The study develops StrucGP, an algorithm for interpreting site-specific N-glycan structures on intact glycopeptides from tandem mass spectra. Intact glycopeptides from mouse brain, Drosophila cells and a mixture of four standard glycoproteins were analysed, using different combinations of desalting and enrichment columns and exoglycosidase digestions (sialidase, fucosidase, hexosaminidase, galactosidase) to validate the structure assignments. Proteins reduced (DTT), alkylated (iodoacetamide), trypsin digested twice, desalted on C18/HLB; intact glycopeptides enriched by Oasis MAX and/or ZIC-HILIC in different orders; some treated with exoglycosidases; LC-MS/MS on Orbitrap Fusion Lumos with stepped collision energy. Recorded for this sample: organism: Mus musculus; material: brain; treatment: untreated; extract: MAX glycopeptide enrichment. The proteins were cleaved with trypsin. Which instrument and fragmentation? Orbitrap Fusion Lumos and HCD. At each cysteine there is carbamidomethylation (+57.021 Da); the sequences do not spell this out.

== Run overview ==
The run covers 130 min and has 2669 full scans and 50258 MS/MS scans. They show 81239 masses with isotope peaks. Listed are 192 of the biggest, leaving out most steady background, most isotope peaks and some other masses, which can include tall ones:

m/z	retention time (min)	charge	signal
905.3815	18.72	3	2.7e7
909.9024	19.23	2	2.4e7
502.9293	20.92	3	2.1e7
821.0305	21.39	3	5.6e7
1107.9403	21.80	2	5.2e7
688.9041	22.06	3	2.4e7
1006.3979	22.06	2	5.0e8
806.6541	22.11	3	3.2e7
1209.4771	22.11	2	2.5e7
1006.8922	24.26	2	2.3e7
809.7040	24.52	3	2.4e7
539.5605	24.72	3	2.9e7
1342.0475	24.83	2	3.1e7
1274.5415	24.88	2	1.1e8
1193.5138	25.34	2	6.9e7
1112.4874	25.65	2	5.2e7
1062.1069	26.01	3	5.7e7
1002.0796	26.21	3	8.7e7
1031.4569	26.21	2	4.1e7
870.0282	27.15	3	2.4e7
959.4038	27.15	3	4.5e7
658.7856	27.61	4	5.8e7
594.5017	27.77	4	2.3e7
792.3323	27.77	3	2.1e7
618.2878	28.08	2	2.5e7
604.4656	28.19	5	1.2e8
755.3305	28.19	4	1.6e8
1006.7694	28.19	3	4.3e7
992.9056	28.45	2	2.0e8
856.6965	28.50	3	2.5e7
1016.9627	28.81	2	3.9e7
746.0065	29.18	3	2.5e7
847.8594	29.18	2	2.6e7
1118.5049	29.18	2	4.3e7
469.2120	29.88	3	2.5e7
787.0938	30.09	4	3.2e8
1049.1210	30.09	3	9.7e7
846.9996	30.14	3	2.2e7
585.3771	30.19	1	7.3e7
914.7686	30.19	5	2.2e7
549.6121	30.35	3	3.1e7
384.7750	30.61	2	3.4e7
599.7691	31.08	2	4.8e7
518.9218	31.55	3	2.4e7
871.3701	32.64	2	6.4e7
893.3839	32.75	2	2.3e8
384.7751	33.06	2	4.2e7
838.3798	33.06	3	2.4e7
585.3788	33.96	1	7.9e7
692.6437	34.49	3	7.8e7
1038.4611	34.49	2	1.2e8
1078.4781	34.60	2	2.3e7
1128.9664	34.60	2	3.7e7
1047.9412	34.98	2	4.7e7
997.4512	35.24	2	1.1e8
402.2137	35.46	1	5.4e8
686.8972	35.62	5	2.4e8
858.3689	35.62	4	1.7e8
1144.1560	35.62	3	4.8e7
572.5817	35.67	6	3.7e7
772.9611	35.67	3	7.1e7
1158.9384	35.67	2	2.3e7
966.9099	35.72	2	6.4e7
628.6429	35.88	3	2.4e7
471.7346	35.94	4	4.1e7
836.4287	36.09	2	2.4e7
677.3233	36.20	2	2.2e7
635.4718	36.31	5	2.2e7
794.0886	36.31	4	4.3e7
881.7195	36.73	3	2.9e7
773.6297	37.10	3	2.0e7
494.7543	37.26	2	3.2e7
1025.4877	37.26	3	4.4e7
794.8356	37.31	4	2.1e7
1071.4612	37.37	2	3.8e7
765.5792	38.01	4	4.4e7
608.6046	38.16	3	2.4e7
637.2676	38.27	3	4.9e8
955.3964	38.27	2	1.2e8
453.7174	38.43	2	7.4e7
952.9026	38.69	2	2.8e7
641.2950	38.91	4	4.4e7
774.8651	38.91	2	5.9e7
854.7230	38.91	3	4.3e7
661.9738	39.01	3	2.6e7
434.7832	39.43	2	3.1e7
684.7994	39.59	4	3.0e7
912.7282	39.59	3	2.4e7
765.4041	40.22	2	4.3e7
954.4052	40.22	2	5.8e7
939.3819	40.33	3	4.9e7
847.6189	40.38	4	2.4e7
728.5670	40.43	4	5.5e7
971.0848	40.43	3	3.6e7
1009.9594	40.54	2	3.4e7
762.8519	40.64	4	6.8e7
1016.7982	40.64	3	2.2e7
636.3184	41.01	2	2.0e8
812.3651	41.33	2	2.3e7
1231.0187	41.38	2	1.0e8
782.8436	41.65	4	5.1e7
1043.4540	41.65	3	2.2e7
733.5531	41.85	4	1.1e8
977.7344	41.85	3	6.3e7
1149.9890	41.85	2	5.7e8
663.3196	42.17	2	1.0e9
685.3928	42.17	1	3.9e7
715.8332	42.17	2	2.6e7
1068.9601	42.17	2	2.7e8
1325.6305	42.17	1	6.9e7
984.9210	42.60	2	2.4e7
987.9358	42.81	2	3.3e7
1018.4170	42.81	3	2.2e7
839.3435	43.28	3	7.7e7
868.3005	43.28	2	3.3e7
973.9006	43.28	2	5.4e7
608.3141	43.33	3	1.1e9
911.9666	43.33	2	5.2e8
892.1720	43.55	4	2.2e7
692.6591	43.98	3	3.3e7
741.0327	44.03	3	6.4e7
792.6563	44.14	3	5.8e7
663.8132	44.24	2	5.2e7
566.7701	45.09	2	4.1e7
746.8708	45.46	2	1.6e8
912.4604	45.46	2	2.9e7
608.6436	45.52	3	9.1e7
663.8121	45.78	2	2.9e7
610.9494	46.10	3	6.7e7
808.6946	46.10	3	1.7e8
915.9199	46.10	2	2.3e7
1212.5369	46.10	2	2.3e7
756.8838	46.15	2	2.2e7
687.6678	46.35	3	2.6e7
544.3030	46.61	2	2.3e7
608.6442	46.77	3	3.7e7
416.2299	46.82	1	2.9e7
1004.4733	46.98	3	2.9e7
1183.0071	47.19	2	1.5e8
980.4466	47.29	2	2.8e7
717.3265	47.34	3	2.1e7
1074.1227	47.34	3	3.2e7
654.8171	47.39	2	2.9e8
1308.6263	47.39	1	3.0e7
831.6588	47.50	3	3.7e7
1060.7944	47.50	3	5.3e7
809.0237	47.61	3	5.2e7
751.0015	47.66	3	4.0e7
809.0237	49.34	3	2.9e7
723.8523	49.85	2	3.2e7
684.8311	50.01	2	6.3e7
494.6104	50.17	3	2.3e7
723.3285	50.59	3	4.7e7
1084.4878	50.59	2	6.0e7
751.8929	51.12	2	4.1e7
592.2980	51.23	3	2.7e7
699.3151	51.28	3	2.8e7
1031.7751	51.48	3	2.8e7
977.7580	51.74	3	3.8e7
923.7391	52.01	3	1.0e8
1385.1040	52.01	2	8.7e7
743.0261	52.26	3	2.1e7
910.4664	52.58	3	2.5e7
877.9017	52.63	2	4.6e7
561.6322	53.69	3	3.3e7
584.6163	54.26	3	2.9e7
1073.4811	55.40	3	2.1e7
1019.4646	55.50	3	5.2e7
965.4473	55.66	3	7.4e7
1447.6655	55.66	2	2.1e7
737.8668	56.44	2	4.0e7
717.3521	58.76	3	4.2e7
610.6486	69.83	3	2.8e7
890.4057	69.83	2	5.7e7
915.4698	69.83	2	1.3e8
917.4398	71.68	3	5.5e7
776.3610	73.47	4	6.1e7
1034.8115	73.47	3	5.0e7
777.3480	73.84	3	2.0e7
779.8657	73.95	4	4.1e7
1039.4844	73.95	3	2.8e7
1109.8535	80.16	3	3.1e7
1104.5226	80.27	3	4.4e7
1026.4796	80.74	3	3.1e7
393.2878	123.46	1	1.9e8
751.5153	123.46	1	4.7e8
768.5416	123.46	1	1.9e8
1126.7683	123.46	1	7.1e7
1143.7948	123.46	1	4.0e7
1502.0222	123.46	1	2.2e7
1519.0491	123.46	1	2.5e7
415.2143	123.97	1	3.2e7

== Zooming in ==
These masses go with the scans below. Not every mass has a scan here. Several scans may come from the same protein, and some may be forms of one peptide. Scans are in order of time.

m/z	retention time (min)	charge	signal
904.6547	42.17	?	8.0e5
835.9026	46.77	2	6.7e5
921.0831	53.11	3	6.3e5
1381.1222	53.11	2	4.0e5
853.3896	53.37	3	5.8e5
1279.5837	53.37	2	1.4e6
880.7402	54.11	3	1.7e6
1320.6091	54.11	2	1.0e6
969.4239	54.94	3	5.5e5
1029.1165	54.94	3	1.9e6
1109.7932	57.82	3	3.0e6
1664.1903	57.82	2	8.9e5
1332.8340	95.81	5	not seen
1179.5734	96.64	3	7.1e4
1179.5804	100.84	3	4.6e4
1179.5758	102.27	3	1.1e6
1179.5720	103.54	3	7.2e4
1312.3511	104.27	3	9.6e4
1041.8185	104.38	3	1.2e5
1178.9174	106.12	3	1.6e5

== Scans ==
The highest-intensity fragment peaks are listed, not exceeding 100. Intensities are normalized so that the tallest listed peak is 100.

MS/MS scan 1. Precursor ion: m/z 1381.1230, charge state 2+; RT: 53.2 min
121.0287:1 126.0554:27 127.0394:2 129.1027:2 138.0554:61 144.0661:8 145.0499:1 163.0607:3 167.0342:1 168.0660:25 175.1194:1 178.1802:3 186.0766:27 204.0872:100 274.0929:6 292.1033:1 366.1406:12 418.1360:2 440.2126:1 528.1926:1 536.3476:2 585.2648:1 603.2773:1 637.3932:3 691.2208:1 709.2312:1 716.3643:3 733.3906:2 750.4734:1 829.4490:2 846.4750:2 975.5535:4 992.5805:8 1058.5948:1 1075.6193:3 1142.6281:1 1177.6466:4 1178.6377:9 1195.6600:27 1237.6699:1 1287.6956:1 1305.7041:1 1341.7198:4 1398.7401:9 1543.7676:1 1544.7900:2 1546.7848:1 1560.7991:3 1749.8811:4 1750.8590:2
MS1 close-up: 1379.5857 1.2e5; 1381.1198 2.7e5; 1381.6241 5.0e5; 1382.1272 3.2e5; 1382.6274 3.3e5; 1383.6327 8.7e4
Identified fragments: y1-H2O (129.10); oxonium HexNAc fragment (138.06); oxonium HexNAc fragment (144.07); oxonium HexNAc-2H2O (168.07); oxonium HexNAc-H2O (186.08); oxonium HexNAc (204.09); oxonium HexHexNAc (366.14); b4-NH3 (440.21); oxonium Hex2HexNAc (528.19); y4 (536.35); b5-NH3 (603.28); y5 (637.39); b6-NH3 (716.36); b6 (733.39); y6 (750.47); b7-NH3 (829.45); b7 (846.48); Y0 (992.58); Y1 (1195.66); Y1+Fuc (1341.72); Y2 (1398.74); Y2+Fuc (1544.79); Y3 (1560.80)
Top candidate: QNITYLLK carrying about 1769 Da of N-glycan of unsettled composition
Match confidence: probable
Not ruled out: none found

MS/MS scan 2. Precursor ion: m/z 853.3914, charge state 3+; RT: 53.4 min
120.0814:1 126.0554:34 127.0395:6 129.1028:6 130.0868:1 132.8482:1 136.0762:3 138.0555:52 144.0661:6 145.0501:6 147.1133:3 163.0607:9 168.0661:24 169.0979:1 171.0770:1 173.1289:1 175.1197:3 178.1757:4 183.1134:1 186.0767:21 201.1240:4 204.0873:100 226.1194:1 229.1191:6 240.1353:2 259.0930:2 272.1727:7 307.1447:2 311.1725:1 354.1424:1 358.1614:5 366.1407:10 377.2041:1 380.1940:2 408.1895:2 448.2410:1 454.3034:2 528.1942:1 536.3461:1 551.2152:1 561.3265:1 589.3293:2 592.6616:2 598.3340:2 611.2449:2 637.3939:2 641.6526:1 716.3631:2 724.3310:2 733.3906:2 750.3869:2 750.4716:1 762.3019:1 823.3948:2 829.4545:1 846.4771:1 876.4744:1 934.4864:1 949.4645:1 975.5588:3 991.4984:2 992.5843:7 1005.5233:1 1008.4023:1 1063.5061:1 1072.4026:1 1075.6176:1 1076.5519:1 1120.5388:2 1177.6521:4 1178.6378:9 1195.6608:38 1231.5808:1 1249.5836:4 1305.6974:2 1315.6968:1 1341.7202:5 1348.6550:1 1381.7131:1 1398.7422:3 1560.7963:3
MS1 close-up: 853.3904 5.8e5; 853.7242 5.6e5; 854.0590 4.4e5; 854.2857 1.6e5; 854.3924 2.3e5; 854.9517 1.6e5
Identified fragments: y1-H2O (129.10); y1-NH3 (130.09); imm(Y) (136.08); oxonium HexNAc fragment (138.06); oxonium HexNAc fragment (144.07); y1 (147.11); oxonium HexNAc-2H2O (168.07); oxonium HexNAc-H2O (186.08); oxonium HexNAc (204.09); oxonium HexHexNAc (366.14); oxonium Hex2HexNAc (528.19); y4 (536.35); Y1(2+) (598.33); y5 (637.39); b6-NH3 (716.36); b6 (733.39); y6 (750.47); b7-NH3 (829.45); b7 (846.48); Y0 (992.58); Y1 (1195.66); Y1+Fuc (1341.72); Y2 (1398.74); Y3 (1560.80)
Top candidate: QNITYLLK, glycosylated (about 1566 Da of glycan, composition uncertain)
Match confidence: probable
Not ruled out: none found

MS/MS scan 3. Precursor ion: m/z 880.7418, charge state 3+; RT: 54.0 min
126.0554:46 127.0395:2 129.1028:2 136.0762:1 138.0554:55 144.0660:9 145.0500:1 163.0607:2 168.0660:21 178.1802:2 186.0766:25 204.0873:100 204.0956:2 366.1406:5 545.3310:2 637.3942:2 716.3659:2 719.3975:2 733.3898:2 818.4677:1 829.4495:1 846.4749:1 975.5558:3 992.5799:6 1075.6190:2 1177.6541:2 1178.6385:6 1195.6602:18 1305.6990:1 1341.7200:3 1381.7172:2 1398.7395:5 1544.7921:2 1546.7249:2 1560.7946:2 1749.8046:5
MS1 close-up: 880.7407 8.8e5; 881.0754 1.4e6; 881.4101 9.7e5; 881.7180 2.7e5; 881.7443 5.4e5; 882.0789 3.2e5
Identified fragments: y1-H2O (129.10); imm(Y) (136.08); oxonium HexNAc fragment (138.06); oxonium HexNAc fragment (144.07); oxonium HexNAc-2H2O (168.07); oxonium HexNAc-H2O (186.08); oxonium HexNAc (204.09); oxonium HexHexNAc (366.14); y5 (637.39); b6-NH3 (716.37); b6 (733.39); b7-NH3 (829.45); b7 (846.47); Y0 (992.58); Y1 (1195.66); Y1+Fuc (1341.72); Y2 (1398.74); Y2+Fuc (1544.79); Y3 (1560.79)
Top candidate: QNITYLLK, glycosylated (about 1648 Da of glycan, composition uncertain)
Match confidence: probable
Not ruled out: none found

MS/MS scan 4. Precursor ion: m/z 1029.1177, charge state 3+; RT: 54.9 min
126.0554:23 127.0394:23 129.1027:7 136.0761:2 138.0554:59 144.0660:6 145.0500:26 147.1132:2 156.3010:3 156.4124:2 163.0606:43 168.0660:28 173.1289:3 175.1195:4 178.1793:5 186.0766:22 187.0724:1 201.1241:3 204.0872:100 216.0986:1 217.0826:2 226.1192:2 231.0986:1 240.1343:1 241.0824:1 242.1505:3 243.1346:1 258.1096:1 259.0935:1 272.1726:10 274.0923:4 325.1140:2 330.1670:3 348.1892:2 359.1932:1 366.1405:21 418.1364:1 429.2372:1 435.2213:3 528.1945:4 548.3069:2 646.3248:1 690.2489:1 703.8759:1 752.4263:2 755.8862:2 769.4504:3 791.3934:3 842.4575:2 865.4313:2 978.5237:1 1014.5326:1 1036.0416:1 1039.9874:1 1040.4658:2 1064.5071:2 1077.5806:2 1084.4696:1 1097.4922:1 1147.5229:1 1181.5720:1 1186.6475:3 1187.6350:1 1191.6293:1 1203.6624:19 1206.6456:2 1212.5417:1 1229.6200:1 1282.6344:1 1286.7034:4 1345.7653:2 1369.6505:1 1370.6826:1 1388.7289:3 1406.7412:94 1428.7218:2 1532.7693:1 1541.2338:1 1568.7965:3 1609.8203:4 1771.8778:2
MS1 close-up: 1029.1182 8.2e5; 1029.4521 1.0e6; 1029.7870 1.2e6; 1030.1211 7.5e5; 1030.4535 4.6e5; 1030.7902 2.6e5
Identified fragments: y1-H2O (129.10); oxonium HexNAc fragment (138.06); oxonium HexNAc fragment (144.07); y1 (147.11); oxonium HexNAc-2H2O (168.07); a2 (173.13); oxonium HexNAc-H2O (186.08); b2 (201.12); oxonium HexNAc (204.09); internal LE (243.13); oxonium NeuAc-H2O (274.09); b3 (330.17); y3 (348.19); oxonium HexHexNAc (366.14); b4 (429.24); y4 (435.22); oxonium Hex2HexNAc (528.19); y5 (548.31); Y1(2+) (703.88); b7-NH3 (752.43); b7 (769.45); Y0 (1203.66); Y1 (1406.74); Y2 (1609.82); Y3 (1771.88)
Top candidate: SLEVLNLSSNK plus an N-glycan near 1882 Da; its composition is open
Match confidence: probable
Not ruled out: none found

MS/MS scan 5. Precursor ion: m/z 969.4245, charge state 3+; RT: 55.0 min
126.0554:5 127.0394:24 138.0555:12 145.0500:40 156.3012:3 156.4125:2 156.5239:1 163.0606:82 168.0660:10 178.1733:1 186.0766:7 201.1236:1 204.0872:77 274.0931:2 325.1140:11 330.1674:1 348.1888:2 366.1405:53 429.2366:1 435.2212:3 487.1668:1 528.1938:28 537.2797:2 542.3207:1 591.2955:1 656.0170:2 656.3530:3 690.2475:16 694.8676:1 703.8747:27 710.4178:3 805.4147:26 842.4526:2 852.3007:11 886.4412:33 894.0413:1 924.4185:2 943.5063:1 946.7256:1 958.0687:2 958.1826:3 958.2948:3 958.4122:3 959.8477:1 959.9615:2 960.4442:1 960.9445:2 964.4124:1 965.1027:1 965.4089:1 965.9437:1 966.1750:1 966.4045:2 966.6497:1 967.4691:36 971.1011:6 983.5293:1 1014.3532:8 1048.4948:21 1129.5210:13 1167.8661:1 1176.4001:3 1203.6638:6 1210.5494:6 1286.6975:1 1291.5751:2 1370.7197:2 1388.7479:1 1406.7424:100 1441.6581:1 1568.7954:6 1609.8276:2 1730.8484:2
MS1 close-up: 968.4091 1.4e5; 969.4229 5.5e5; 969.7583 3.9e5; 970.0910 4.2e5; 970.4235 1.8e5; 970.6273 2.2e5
Identified fragments: oxonium HexNAc fragment (138.06); oxonium HexNAc-2H2O (168.07); oxonium HexNAc-H2O (186.08); b2 (201.12); oxonium HexNAc (204.09); b3 (330.17); y3 (348.19); oxonium HexHexNAc (366.14); b4 (429.24); y4 (435.22); oxonium Hex2HexNAc (528.19); Y2(3+) (537.28); b5 (542.32); Y3(3+) (591.30); Y1(2+) (703.87); Y2(2+) (805.41); Y3(2+) (886.44); b9 (943.51); Y4(2+) (967.47); Y5(2+) (1048.49); Y0 (1203.66); Y1 (1406.74); Y2 (1609.83)
Top candidate: SLEVLN[Glycan:HexNAc2Hex8]LSSNK
Match confidence: probable
Not ruled out: none found

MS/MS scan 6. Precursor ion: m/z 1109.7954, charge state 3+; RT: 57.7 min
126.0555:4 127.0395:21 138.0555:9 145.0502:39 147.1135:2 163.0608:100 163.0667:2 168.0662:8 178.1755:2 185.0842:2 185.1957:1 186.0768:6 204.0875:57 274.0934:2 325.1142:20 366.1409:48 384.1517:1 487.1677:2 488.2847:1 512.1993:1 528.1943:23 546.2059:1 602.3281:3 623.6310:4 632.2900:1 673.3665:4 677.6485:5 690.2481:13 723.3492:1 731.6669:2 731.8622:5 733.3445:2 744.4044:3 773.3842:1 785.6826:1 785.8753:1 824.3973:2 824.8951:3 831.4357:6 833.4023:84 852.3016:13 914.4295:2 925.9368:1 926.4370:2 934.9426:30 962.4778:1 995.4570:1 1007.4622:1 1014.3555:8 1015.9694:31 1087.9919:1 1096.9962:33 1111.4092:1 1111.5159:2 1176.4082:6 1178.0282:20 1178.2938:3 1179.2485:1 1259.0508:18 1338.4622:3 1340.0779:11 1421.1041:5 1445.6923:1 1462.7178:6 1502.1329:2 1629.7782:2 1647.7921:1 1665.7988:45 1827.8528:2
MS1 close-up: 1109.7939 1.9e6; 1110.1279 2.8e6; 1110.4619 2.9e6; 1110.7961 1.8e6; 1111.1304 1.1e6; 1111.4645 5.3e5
Identified fragments: oxonium HexNAc fragment (138.06); y1 (147.11); oxonium HexNAc-2H2O (168.07); oxonium HexNAc-H2O (186.08); oxonium HexNAc (204.09); oxonium HexHexNAc (366.14); y4 (488.28); oxonium Hex2HexNAc (528.19); y5 (602.33); Y2(3+) (623.63); b5 (632.29); y6 (673.37); Y3(3+) (677.65); Y4(3+) (731.67); Y0(2+) (731.86); y7 (744.40); Y5(3+) (785.68); y8 (831.44); Y1(2+) (833.40); Y2(2+) (934.94); y9 (962.48); Y3(2+) (1015.97); Y4(2+) (1097.00); Y5(2+) (1178.03); Y0 (1462.72); Y1 (1665.80)
Top candidate: SLWNMSAANNNIK with an N-glycan of about 1865 Da, composition not settled
Match confidence: probable
Not ruled out: none found

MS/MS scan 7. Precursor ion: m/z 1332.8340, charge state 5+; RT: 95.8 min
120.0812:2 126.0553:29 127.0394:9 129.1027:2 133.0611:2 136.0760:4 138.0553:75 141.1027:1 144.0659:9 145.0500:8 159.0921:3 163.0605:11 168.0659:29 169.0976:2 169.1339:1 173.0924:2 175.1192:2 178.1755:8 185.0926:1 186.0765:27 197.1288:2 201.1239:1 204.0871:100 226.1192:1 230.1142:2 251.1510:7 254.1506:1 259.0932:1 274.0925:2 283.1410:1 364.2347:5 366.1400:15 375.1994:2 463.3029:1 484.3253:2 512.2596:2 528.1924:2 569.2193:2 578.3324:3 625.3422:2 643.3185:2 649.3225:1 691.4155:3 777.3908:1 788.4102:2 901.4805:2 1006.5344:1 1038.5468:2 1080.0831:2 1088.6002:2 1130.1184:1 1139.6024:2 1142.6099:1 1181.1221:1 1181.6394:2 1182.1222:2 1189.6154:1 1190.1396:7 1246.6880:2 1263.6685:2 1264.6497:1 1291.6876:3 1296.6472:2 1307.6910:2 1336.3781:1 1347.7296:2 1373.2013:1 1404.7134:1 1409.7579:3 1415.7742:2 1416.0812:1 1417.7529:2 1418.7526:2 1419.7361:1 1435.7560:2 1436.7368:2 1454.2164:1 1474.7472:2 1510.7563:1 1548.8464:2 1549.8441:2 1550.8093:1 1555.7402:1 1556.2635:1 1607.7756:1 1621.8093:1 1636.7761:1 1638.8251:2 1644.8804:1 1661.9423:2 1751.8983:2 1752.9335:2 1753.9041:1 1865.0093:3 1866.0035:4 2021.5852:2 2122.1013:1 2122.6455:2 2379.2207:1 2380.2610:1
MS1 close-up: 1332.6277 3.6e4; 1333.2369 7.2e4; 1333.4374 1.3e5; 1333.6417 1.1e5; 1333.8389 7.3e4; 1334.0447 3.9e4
Identified fragments: -
Top candidate: no reliable match

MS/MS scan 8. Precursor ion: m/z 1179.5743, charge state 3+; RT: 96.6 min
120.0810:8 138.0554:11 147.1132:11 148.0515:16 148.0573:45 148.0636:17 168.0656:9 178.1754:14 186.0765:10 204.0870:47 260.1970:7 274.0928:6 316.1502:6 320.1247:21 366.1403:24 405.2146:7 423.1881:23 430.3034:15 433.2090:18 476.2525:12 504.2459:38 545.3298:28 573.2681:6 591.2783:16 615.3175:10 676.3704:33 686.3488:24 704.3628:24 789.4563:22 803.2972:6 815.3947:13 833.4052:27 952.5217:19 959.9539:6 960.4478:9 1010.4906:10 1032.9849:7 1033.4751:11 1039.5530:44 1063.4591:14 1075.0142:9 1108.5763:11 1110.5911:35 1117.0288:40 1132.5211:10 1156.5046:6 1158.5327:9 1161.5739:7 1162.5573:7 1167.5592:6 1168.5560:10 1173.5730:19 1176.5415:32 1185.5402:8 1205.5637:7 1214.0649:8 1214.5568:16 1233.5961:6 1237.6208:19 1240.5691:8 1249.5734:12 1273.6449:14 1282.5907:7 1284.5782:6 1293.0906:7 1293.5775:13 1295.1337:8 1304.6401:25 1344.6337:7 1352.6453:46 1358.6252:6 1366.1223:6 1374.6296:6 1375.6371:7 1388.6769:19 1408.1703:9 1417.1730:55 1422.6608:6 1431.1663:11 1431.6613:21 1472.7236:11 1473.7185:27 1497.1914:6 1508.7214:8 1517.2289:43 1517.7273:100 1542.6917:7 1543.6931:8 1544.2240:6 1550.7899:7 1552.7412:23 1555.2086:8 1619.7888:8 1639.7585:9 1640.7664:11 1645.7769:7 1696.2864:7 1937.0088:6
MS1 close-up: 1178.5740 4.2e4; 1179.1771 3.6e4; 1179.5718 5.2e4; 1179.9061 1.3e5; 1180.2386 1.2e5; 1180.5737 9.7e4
Identified fragments: imm(F) (120.08); y1 (147.11); y2 (260.20); b3 (320.12); a4 (405.21); y4 (430.30); b4 (433.21); a5 (476.25); b5 (504.25); y5 (545.33); b6-H2O (573.27); b6 (591.28); y6 (676.37); b7-H2O (686.35); b7 (704.36); y7 (789.46); b8-H2O (815.39); b8 (833.41); y8 (952.52); b19(2+) (1010.49); y18(2+) (1032.98); y9 (1039.55); b10 (1063.46); b20(2+) (1075.01); y10 (1110.59); y20(2+) (1117.03); b21(2+) (1132.52); b11-H2O (1158.53); p-H2O(3+) (1173.57); b11 (1176.54); b22(2+) (1214.06); b22(2+) isotope (1214.56); y22(2+) (1237.62); b23-H2O(2+) (1240.57); b23(2+) (1249.57); y11 (1273.64); b24-NH3(2+) (1284.58); b24(2+) (1293.09); y23(2+) (1295.13); b12 (1304.64); y24(2+) (1352.65); b25(2+) (1374.63); y12 (1388.68); y25-H2O(2+) (1408.17); y25(2+) (1417.17); b26-NH3(2+) (1422.66); b26(2+) (1431.17); b26(2+) isotope (1431.66); b14 (1472.72); y26(2+) (1473.72); y27-NH3(2+) (1508.72); y27(2+) (1517.23); y13 (1517.73); y28-NH3(2+) (1544.22); y28(2+) (1552.74); b15 (1619.79); y14 (1645.78)
Top candidate: GDFLASLEN[Deamidated]DIKPAFGTNQEDYASYIMN[Deamidated]GIIK
Match confidence: confident
Not ruled out: none found

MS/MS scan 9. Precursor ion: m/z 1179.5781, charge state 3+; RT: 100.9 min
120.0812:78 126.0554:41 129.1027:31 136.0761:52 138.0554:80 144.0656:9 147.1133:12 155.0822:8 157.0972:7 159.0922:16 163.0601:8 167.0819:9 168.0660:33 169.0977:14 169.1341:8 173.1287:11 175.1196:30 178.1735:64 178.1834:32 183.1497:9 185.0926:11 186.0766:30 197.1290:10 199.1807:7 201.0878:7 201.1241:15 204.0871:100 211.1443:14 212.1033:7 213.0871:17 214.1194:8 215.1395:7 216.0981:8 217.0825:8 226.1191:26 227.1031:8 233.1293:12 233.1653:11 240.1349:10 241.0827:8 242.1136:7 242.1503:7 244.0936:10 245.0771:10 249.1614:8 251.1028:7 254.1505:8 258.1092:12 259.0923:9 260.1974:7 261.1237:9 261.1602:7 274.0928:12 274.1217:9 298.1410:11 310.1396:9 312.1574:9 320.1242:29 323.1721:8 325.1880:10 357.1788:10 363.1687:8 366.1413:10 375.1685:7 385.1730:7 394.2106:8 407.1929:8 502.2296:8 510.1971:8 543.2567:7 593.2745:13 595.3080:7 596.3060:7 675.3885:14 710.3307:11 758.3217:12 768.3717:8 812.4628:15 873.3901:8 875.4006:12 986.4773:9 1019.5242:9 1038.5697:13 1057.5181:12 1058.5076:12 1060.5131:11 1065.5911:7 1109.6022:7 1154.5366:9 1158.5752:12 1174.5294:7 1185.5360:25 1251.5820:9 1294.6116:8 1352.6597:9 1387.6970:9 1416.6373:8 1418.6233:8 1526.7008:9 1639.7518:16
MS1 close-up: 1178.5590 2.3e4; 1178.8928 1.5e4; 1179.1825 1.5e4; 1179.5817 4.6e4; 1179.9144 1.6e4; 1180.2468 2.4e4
Identified fragments: imm(F) (120.08); y1-H2O (129.10); imm(Y) (136.08); y1 (147.11); y2 (260.20); b3 (320.12); y6 (675.39); y9 (1038.57); y10 (1109.60); y12 (1387.70)
Top candidate: GDFLASLEN[Deamidated]DIKPAFGTNQEDYASYIMNGIIK as its M+1 isotope
Match confidence: possible
Not ruled out: GDFLASLENDIKPAFGTNQ[Deamidated]EDYASYIMNGIIK as its M+1 isotope [unlikely]

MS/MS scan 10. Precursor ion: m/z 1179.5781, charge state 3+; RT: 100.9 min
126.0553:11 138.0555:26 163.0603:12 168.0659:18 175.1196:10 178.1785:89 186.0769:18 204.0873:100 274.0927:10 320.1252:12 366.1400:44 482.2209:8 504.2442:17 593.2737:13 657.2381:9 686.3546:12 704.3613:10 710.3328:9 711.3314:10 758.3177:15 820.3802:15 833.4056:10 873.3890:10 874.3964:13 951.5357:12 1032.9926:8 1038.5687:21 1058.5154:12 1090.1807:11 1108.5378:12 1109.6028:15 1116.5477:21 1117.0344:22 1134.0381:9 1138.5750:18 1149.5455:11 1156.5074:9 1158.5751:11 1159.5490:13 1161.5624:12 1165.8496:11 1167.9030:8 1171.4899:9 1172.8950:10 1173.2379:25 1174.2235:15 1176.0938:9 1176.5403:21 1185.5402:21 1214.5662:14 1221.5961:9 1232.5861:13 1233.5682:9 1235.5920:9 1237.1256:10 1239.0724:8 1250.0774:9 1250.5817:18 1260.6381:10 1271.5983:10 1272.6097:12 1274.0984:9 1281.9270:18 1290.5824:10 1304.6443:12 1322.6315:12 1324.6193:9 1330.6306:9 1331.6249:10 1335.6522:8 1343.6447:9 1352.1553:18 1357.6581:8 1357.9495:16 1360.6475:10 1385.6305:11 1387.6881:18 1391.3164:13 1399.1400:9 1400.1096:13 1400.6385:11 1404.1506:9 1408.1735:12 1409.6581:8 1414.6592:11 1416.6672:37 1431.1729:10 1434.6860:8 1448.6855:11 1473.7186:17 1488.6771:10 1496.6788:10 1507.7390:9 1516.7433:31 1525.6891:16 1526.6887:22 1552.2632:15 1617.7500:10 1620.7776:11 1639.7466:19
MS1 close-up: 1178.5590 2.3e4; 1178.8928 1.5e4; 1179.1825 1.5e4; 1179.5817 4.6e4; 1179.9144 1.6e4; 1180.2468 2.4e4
Identified fragments: b3 (320.13); b5 (504.24); b7-H2O (686.35); b7 (704.36); b8 (833.41); y8 (951.54); y9 (1038.57); y10 (1109.60); y20(2+) (1116.55); p-H2O(3+) (1173.24); b11 (1176.54); y22(2+) (1237.13); b12 (1304.64); y24-NH3(2+) (1343.64); y24(2+) (1352.16); y12 (1387.69); y25-NH3(2+) (1408.17); y25(2+) (1416.67); b26(2+) (1431.17); b27(2+) (1496.68); y27-H2O(2+) (1507.74); y13 (1516.74); y28(2+) (1552.26)
Top candidate: GDFLASLEN[Deamidated]DIKPAFGTNQEDYASYIMNGIIK as its M+1 isotope
Match confidence: probable
Not ruled out: none found

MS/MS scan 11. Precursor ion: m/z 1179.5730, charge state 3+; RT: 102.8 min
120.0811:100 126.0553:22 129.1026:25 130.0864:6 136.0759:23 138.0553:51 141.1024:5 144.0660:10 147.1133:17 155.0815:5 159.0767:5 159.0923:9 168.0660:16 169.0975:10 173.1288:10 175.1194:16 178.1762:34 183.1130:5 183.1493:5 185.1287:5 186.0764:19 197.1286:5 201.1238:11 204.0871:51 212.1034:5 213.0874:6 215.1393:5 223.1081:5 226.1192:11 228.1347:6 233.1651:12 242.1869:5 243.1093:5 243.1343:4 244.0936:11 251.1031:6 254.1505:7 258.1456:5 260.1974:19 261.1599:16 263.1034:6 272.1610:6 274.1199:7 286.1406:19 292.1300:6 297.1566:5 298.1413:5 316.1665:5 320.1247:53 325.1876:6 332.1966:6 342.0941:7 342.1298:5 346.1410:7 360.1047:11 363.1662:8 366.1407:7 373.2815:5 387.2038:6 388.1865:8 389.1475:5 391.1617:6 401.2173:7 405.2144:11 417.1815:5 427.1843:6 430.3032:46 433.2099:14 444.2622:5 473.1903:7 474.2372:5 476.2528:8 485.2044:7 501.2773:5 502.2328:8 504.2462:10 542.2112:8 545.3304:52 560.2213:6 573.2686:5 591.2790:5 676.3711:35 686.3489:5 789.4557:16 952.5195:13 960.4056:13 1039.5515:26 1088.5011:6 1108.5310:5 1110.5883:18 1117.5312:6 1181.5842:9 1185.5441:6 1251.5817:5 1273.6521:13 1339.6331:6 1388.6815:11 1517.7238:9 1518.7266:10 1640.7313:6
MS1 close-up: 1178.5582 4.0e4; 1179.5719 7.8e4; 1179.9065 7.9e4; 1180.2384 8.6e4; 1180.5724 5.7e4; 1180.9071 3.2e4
Identified fragments: imm(F) (120.08); y1-H2O (129.10); y1-NH3 (130.09); imm(Y) (136.08); internal PA-CO (141.10); y1 (147.11); internal AS (159.08); internal PA (169.10); internal SL-CO (173.13); internal SL-H2O (183.11); internal LA (185.13); internal SL (201.12); internal LE-CO (215.14); internal SY-CO (223.11); internal FL-CO (233.17); y2-H2O (242.19); internal LE (243.13); internal EN (244.09); internal SY (251.10); internal LAS-H2O (254.15); y2 (260.20); internal FL (261.16); internal DF (263.10); internal LAS (272.16); internal N[Deamidated]GI (286.14); a3 (292.13); internal PAF (316.17); b3 (320.12); internal FLA (332.20); y3 (373.28); a4 (405.21); internal IMN[Deamidated]G (417.18); y4 (430.30); b4 (433.21); internal KPAF (444.26); internal PAFGT (474.24); a5 (476.25); internal YASY (485.20); b5 (504.25); y5 (545.33); b6-H2O (573.27); b6 (591.28); y6 (676.37); b7-H2O (686.35); y7 (789.46); y8 (952.52); y9 (1039.55); y10 (1110.59); y20(2+) (1117.53); y11 (1273.65); y12 (1388.68); y13 (1517.72); y13 isotope (1518.73)
Top candidate: GDFLASLENDIKPAFGTNQ[Deamidated]EDYASYIMN[Deamidated]GIIK
Match confidence: possible
Not ruled out: GDFLASLENDIKPAFGTN[Deamidated]QEDYASYIMN[Deamidated]GIIK [possible]
The fragments leave the site open.

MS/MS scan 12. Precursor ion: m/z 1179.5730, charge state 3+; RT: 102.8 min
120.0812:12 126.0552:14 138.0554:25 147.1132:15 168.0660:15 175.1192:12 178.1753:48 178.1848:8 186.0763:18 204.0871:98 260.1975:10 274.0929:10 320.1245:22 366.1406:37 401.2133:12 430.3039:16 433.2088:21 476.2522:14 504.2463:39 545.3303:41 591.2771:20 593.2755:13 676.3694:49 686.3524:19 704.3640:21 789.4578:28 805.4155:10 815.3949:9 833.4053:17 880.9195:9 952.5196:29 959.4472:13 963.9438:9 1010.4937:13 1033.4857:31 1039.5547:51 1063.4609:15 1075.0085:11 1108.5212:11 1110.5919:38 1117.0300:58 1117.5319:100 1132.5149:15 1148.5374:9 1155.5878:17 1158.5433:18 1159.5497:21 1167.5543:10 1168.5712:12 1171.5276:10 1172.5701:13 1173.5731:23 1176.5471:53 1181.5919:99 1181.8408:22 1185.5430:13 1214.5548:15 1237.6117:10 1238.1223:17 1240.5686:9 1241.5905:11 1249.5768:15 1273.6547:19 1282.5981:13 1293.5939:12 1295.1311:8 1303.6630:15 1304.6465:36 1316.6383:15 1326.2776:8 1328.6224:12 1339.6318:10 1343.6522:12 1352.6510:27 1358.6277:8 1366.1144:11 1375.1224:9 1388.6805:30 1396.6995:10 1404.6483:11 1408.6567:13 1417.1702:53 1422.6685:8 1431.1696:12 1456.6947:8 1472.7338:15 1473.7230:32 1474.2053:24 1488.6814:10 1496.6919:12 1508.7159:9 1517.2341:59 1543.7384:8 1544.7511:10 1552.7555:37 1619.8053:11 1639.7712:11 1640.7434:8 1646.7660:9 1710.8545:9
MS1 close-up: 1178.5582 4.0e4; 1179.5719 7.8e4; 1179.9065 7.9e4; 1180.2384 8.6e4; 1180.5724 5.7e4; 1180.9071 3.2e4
The same precursor as scan 8, but 6 min later. Recurring here: that scan's y20(2+), y22(2+), y23(2+), y24(2+), y25(2+), y26(2+), y27(2+) and y28(2+).
Identified fragments: imm(F) (120.08); y1 (147.11); y2 (260.20); b3 (320.12); y4 (430.30); b4 (433.21); a5 (476.25); b5 (504.25); y5 (545.33); b6 (591.28); y6 (676.37); b7-H2O (686.35); b7 (704.36); y7 (789.46); a8 (805.42); b8-H2O (815.39); b8 (833.41); b17-NH3(2+) (880.92); y8 (952.52); y17(2+) (959.45); b19(2+) (1010.49); y9 (1039.55); b10 (1063.46); b20(2+) (1075.01); y20-NH3(2+) (1108.52); y10 (1110.59); y20(2+) (1117.03); y20(2+) isotope (1117.53); b21(2+) (1132.51); b11-H2O (1158.54); b11-H2O isotope (1159.55); y21-NH3(2+) (1172.57); p-H2O(3+) (1173.57); b11 (1176.55); y22(2+) (1237.61); y22(2+) isotope (1238.12); b23-H2O(2+) (1240.57); b23(2+) (1249.58); y11 (1273.65); y23(2+) (1295.13); b12 (1304.65); y24-H2O(2+) (1343.65); y24(2+) (1352.65); b25-NH3(2+) (1366.11); y12 (1388.68); y25-NH3(2+) (1408.66); y25(2+) (1417.17); b26-NH3(2+) (1422.67); b26(2+) (1431.17); b14 (1472.73); y26(2+) (1473.72); b27(2+) (1496.69); y27-NH3(2+) (1508.72); y27(2+) (1517.23); y28-H2O(2+) (1543.74); y28(2+) (1552.76); b15 (1619.81)
Top candidate: GDFLASLEN[Deamidated]DIKPAFGTNQEDYASYIMN[Deamidated]GIIK
Match confidence: confident
Not ruled out: none found

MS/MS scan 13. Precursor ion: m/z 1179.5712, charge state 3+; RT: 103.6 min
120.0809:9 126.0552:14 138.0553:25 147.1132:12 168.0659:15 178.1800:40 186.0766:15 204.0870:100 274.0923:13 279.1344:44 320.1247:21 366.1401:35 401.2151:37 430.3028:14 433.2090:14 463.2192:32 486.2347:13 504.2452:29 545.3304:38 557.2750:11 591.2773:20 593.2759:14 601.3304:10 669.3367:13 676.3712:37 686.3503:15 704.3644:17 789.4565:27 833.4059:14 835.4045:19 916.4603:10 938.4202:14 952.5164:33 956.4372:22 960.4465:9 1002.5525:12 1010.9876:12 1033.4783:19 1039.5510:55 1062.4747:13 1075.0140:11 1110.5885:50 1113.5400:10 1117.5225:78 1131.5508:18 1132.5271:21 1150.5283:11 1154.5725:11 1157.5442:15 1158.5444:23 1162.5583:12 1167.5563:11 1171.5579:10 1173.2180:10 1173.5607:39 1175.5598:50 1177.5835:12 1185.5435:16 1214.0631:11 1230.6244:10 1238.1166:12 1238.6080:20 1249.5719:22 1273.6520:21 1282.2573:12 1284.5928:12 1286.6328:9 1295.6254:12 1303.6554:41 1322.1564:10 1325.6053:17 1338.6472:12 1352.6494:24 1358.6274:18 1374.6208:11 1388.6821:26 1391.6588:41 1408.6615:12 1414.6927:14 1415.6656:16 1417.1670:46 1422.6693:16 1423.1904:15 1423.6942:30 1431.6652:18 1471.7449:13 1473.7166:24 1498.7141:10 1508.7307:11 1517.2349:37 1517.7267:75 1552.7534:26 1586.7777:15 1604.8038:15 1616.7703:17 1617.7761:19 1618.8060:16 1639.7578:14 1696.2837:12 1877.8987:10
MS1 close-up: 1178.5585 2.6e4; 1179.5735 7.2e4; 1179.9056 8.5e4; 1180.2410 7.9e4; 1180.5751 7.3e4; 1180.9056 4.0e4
Identified fragments: imm(F) (120.08); y1 (147.11); b3 (320.12); y4 (430.30); b4 (433.21); b5-H2O (486.23); b5 (504.25); y5 (545.33); b6 (591.28); y6 (676.37); b7-H2O (686.35); b7 (704.36); y7 (789.46); b8 (833.41); y8 (952.52); y18(2+) (1033.48); y9 (1039.55); b10 (1062.47); b20(2+) (1075.01); y10 (1110.59); y20(2+) (1117.52); b21(2+) (1132.53); b11-H2O (1157.54); p-H2O(3+) (1173.56); b11 (1175.56); b22(2+) (1214.06); y22(2+) (1238.12); y22(2+) isotope (1238.61); b23(2+) (1249.57); y11 (1273.65); b12-NH3 (1286.63); y23(2+) (1295.63); b12 (1303.66); y24(2+) (1352.65); b25(2+) (1374.62); y12 (1388.68); y25-NH3(2+) (1408.66); y25(2+) (1417.17); b14 (1471.74); y26(2+) (1473.72); y27(2+) (1517.23); y13 (1517.73); y28(2+) (1552.75); b15 (1618.81)
Top candidate: GDFLASLENDIKPAFGTN[Deamidated]QEDYASYIMN[Deamidated]GIIK
Match confidence: possible
Not ruled out: GDFLASLENDIKPAFGTNQ[Deamidated]EDYASYIMN[Deamidated]GIIK [possible]
The fragments leave the site open.

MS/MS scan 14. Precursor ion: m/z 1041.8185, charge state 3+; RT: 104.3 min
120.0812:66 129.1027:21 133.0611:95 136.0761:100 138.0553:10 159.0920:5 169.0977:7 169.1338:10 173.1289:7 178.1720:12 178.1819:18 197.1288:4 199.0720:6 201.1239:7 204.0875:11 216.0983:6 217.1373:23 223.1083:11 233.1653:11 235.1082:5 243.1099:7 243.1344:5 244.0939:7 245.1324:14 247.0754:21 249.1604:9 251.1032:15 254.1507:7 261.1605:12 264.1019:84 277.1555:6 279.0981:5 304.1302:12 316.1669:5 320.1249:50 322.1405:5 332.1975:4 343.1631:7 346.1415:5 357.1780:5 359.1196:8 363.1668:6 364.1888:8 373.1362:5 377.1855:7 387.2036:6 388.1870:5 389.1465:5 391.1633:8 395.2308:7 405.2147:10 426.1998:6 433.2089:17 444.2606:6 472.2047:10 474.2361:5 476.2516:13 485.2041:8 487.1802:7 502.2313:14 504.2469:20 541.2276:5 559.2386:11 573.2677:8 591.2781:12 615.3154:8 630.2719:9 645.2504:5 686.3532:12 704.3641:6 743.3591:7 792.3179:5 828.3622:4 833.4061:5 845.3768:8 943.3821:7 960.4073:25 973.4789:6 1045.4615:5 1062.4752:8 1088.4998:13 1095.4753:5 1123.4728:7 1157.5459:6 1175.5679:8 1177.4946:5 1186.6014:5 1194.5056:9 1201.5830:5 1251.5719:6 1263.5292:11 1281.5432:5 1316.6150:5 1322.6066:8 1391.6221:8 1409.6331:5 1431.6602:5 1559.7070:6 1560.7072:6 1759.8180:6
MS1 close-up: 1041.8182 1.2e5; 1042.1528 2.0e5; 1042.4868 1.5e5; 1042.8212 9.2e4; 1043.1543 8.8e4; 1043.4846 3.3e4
Against scan 12, the neutral mass is about 413.26 Da lighter. Shared peaks include that scan's b3, b4, b5, b6, b7 and b8.
Identified fragments: imm(F) (120.08); y1 (133.06); imm(Y) (136.08); internal PA (169.10); internal SL-CO (173.13); internal SL (201.12); internal TN (216.10); internal IM-CO (217.14); internal SY-CO (223.11); internal FL-CO (233.17); internal YA (235.11); internal NQ (243.11); internal LE (243.13); internal EN (244.09); internal IM (245.13); y2-NH3 (247.08); internal YI-CO (249.16); internal SY (251.10); internal FL (261.16); y2 (264.10); internal YI (277.16); internal DY (279.10); internal YAS-H2O (304.13); internal PAF (316.17); b3 (320.12); internal YAS (322.14); internal FLA (332.20); internal NDI (343.16); internal LEN (357.18); internal END (359.12); internal SYI (364.19); internal QED (373.14); y3 (377.19); a4 (405.21); b4 (433.21); internal KPAF (444.26); internal LEND (472.20); internal PAFGT (474.24); a5 (476.25); internal YASY (485.20); internal NQED (487.18); b5 (504.25); b6-H2O (573.27); b6 (591.28); b7-H2O (686.35); b7 (704.36); b8 (833.41); b10 (1062.48); b11-H2O (1157.55); b11 (1175.57)
Top candidate: GDFLASLENDIKPAFGTNQEDYASYIMN
Match confidence: probable
Not ruled out: none found

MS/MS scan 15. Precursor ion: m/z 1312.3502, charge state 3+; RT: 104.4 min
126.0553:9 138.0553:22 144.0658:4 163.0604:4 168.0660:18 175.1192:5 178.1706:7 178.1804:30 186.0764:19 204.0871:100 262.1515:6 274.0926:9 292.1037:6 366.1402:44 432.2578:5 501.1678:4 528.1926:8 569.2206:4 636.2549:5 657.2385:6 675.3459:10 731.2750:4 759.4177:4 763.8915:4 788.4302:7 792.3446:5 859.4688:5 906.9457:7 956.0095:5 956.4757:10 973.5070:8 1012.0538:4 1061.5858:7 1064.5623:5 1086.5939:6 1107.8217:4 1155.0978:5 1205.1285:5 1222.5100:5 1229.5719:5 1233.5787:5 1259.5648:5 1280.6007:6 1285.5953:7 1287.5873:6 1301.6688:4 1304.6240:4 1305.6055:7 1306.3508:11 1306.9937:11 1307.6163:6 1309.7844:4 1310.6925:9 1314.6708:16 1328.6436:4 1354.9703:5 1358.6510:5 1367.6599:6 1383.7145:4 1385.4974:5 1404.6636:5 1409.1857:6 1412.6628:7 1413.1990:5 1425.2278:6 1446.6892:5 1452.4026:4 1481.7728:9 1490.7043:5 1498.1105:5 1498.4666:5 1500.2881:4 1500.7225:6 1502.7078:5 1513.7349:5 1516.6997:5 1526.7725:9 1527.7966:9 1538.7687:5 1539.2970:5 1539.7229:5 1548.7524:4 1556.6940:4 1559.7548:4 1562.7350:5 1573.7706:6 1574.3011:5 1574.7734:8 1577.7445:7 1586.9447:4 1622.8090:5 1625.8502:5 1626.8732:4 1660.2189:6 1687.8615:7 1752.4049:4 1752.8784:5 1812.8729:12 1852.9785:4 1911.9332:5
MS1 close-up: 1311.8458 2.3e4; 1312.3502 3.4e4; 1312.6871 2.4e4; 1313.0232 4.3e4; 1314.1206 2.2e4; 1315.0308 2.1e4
Identified fragments: y1 (175.12); y2 (262.15); y4 (432.26); y6 (675.35); y14(2+) (763.89); y7 (788.43); y8 (859.47); y17(2+) (906.95); y18(2+) (956.48); y9 (973.51); b19(2+) (1012.05); b20(2+) (1061.59); y10 (1086.59); y22(2+) (1155.10); b25-H2O(2+) (1301.67); p-NH3(3+) (1306.35); b25(2+) (1310.69); b12 (1314.67); y26-NH3(2+) (1383.71); y14 (1526.77); y15-H2O (1622.81); b15 (1625.85); y17 (1812.87); b17 (1852.98); y18 (1911.93)
Top candidate: STLLATIQEHGYPTINLGIVGDNPDDLLNALNEGISR as its M+1 isotope
Match confidence: probable
Not ruled out: none found

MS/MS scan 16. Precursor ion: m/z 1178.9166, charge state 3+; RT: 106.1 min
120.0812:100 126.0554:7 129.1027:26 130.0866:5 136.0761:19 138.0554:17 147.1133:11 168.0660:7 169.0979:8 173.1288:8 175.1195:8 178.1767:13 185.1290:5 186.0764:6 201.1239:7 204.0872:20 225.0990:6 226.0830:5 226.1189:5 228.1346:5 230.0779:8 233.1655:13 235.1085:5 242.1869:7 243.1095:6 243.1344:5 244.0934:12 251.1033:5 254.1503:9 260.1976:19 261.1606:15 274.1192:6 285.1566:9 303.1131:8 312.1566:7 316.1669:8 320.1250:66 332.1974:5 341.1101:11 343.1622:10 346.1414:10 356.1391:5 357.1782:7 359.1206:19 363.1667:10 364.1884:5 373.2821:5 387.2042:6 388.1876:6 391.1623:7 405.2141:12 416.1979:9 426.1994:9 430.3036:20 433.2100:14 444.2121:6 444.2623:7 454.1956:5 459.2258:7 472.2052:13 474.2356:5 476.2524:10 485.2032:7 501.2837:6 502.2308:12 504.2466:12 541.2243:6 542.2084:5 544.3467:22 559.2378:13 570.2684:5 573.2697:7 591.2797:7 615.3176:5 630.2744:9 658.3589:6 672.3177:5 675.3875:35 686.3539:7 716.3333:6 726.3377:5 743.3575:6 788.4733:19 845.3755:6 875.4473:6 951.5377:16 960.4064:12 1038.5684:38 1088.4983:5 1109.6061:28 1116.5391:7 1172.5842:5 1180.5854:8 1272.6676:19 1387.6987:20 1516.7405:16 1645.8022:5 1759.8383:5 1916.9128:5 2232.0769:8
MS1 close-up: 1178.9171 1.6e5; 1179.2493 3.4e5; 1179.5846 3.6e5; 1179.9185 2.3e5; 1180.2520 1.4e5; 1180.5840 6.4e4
Compared with scan 12, the neutral mass is about 1.97 Da lighter. The peaks in common include that scan's b3, b4, b5, b6, y1, y2 and y4.
Identified fragments: imm(F) (120.08); y1-H2O (129.10); y1-NH3 (130.09); imm(Y) (136.08); y1 (147.11); internal PA (169.10); internal SL-CO (173.13); internal LA (185.13); internal SL (201.12); internal EN-H2O (226.08); internal ND (230.08); internal FL-CO (233.17); internal YA (235.11); y2-H2O (242.19); internal NQ (243.11); internal LE (243.13); internal EN (244.09); internal SY (251.10); y2 (260.20); internal FL (261.16); internal NGI (285.16); internal MNG (303.11); internal PAF (316.17); b3 (320.13); internal FLA (332.20); internal END-H2O (341.11); internal NDI (343.16); internal LEN (357.18); internal END (359.12); internal SYI (364.19); y3 (373.28); a4 (405.21); internal IMNG (416.20); y4 (430.30); b4 (433.21); internal SLEN (444.21); internal KPAF (444.26); internal LEND (472.21); internal PAFGT (474.24); a5 (476.25); internal YASY (485.20); b5 (504.25); y5 (544.35); b6-H2O (573.27); b6 (591.28); y6-NH3 (658.36); y6 (675.39); b7-H2O (686.35); y7 (788.47); y8 (951.54); y9 (1038.57); y10 (1109.61); y20(2+) (1116.54); y21(2+) (1180.59); y11 (1272.67); y12 (1387.70); y13 (1516.74); y17 (1916.91); y20 (2232.08)
Top candidate: GDFLASLENDIKPAFGTNQEDYASYIMNGIIK
Match confidence: confident
Not ruled out: none found

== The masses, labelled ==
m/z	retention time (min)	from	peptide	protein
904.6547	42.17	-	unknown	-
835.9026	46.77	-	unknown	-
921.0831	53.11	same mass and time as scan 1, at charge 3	QNITYLLK plus an N-glycan near 1769 Da; its composition is open	Omg
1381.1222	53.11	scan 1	QNITYLLK carrying about 1769 Da of N-glycan of unsettled composition	Omg
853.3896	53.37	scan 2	QNITYLLK plus an N-glycan near 1566 Da; its composition is open	Omg
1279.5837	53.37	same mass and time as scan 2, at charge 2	QNITYLLK plus an N-glycan near 1566 Da; its composition is open	Omg
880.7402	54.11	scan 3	QNITYLLK with an N-glycan of about 1648 Da, composition not settled	Omg
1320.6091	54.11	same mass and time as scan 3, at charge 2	QNITYLLK, glycosylated (about 1648 Da of glycan, composition uncertain)	Omg
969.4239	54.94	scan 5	SLEVLN[Glycan:HexNAc2Hex8]LSSNK	Omg
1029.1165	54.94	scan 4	SLEVLNLSSNK, glycosylated (about 1882 Da of glycan, composition uncertain)	Omg
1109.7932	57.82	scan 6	SLWNMSAANNNIK carrying about 1865 Da of N-glycan of unsettled composition	Omg
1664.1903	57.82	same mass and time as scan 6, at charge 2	SLWNMSAANNNIK plus an N-glycan near 1865 Da; its composition is open	Omg
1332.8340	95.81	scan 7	unknown	-
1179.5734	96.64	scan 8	GDFLASLEN[Deamidated]DIKPAFGTNQEDYASYIMN[Deamidated]GIIK	Nsf
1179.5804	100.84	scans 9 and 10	GDFLASLEN[Deamidated]DIKPAFGTNQEDYASYIMNGIIK as its M+1 isotope	Nsf
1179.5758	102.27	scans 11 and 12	GDFLASLEN[Deamidated]DIKPAFGTNQEDYASYIMN[Deamidated]GIIK	Nsf
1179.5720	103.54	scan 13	GDFLASLENDIKPAFGTN[Deamidated]QEDYASYIMN[Deamidated]GIIK (site uncertain)	Nsf
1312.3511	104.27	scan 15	STLLATIQEHGYPTINLGIVGDNPDDLLNALNEGISR as its M+1 isotope	Gphn
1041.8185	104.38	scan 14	GDFLASLENDIKPAFGTNQEDYASYIMN	Nsf
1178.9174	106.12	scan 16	GDFLASLENDIKPAFGTNQEDYASYIMNGIIK	Nsf

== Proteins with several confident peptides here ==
- Scans 1, 2, 3, 4, 5 and 6: 3 peptides of Oligodendrocyte-myelin glycoprotein (Omg, Q63912). These scans cover residues 100-112, 147-157 and 233-240 of its 440 residues.
- Scans 8, 10, 11, 12, 13, 14 and 16: 2 peptides of Vesicle-fusing ATPase (Nsf, P46460). These scans cover residues 478-509 of its 744 residues. Scan 9 may belong here too.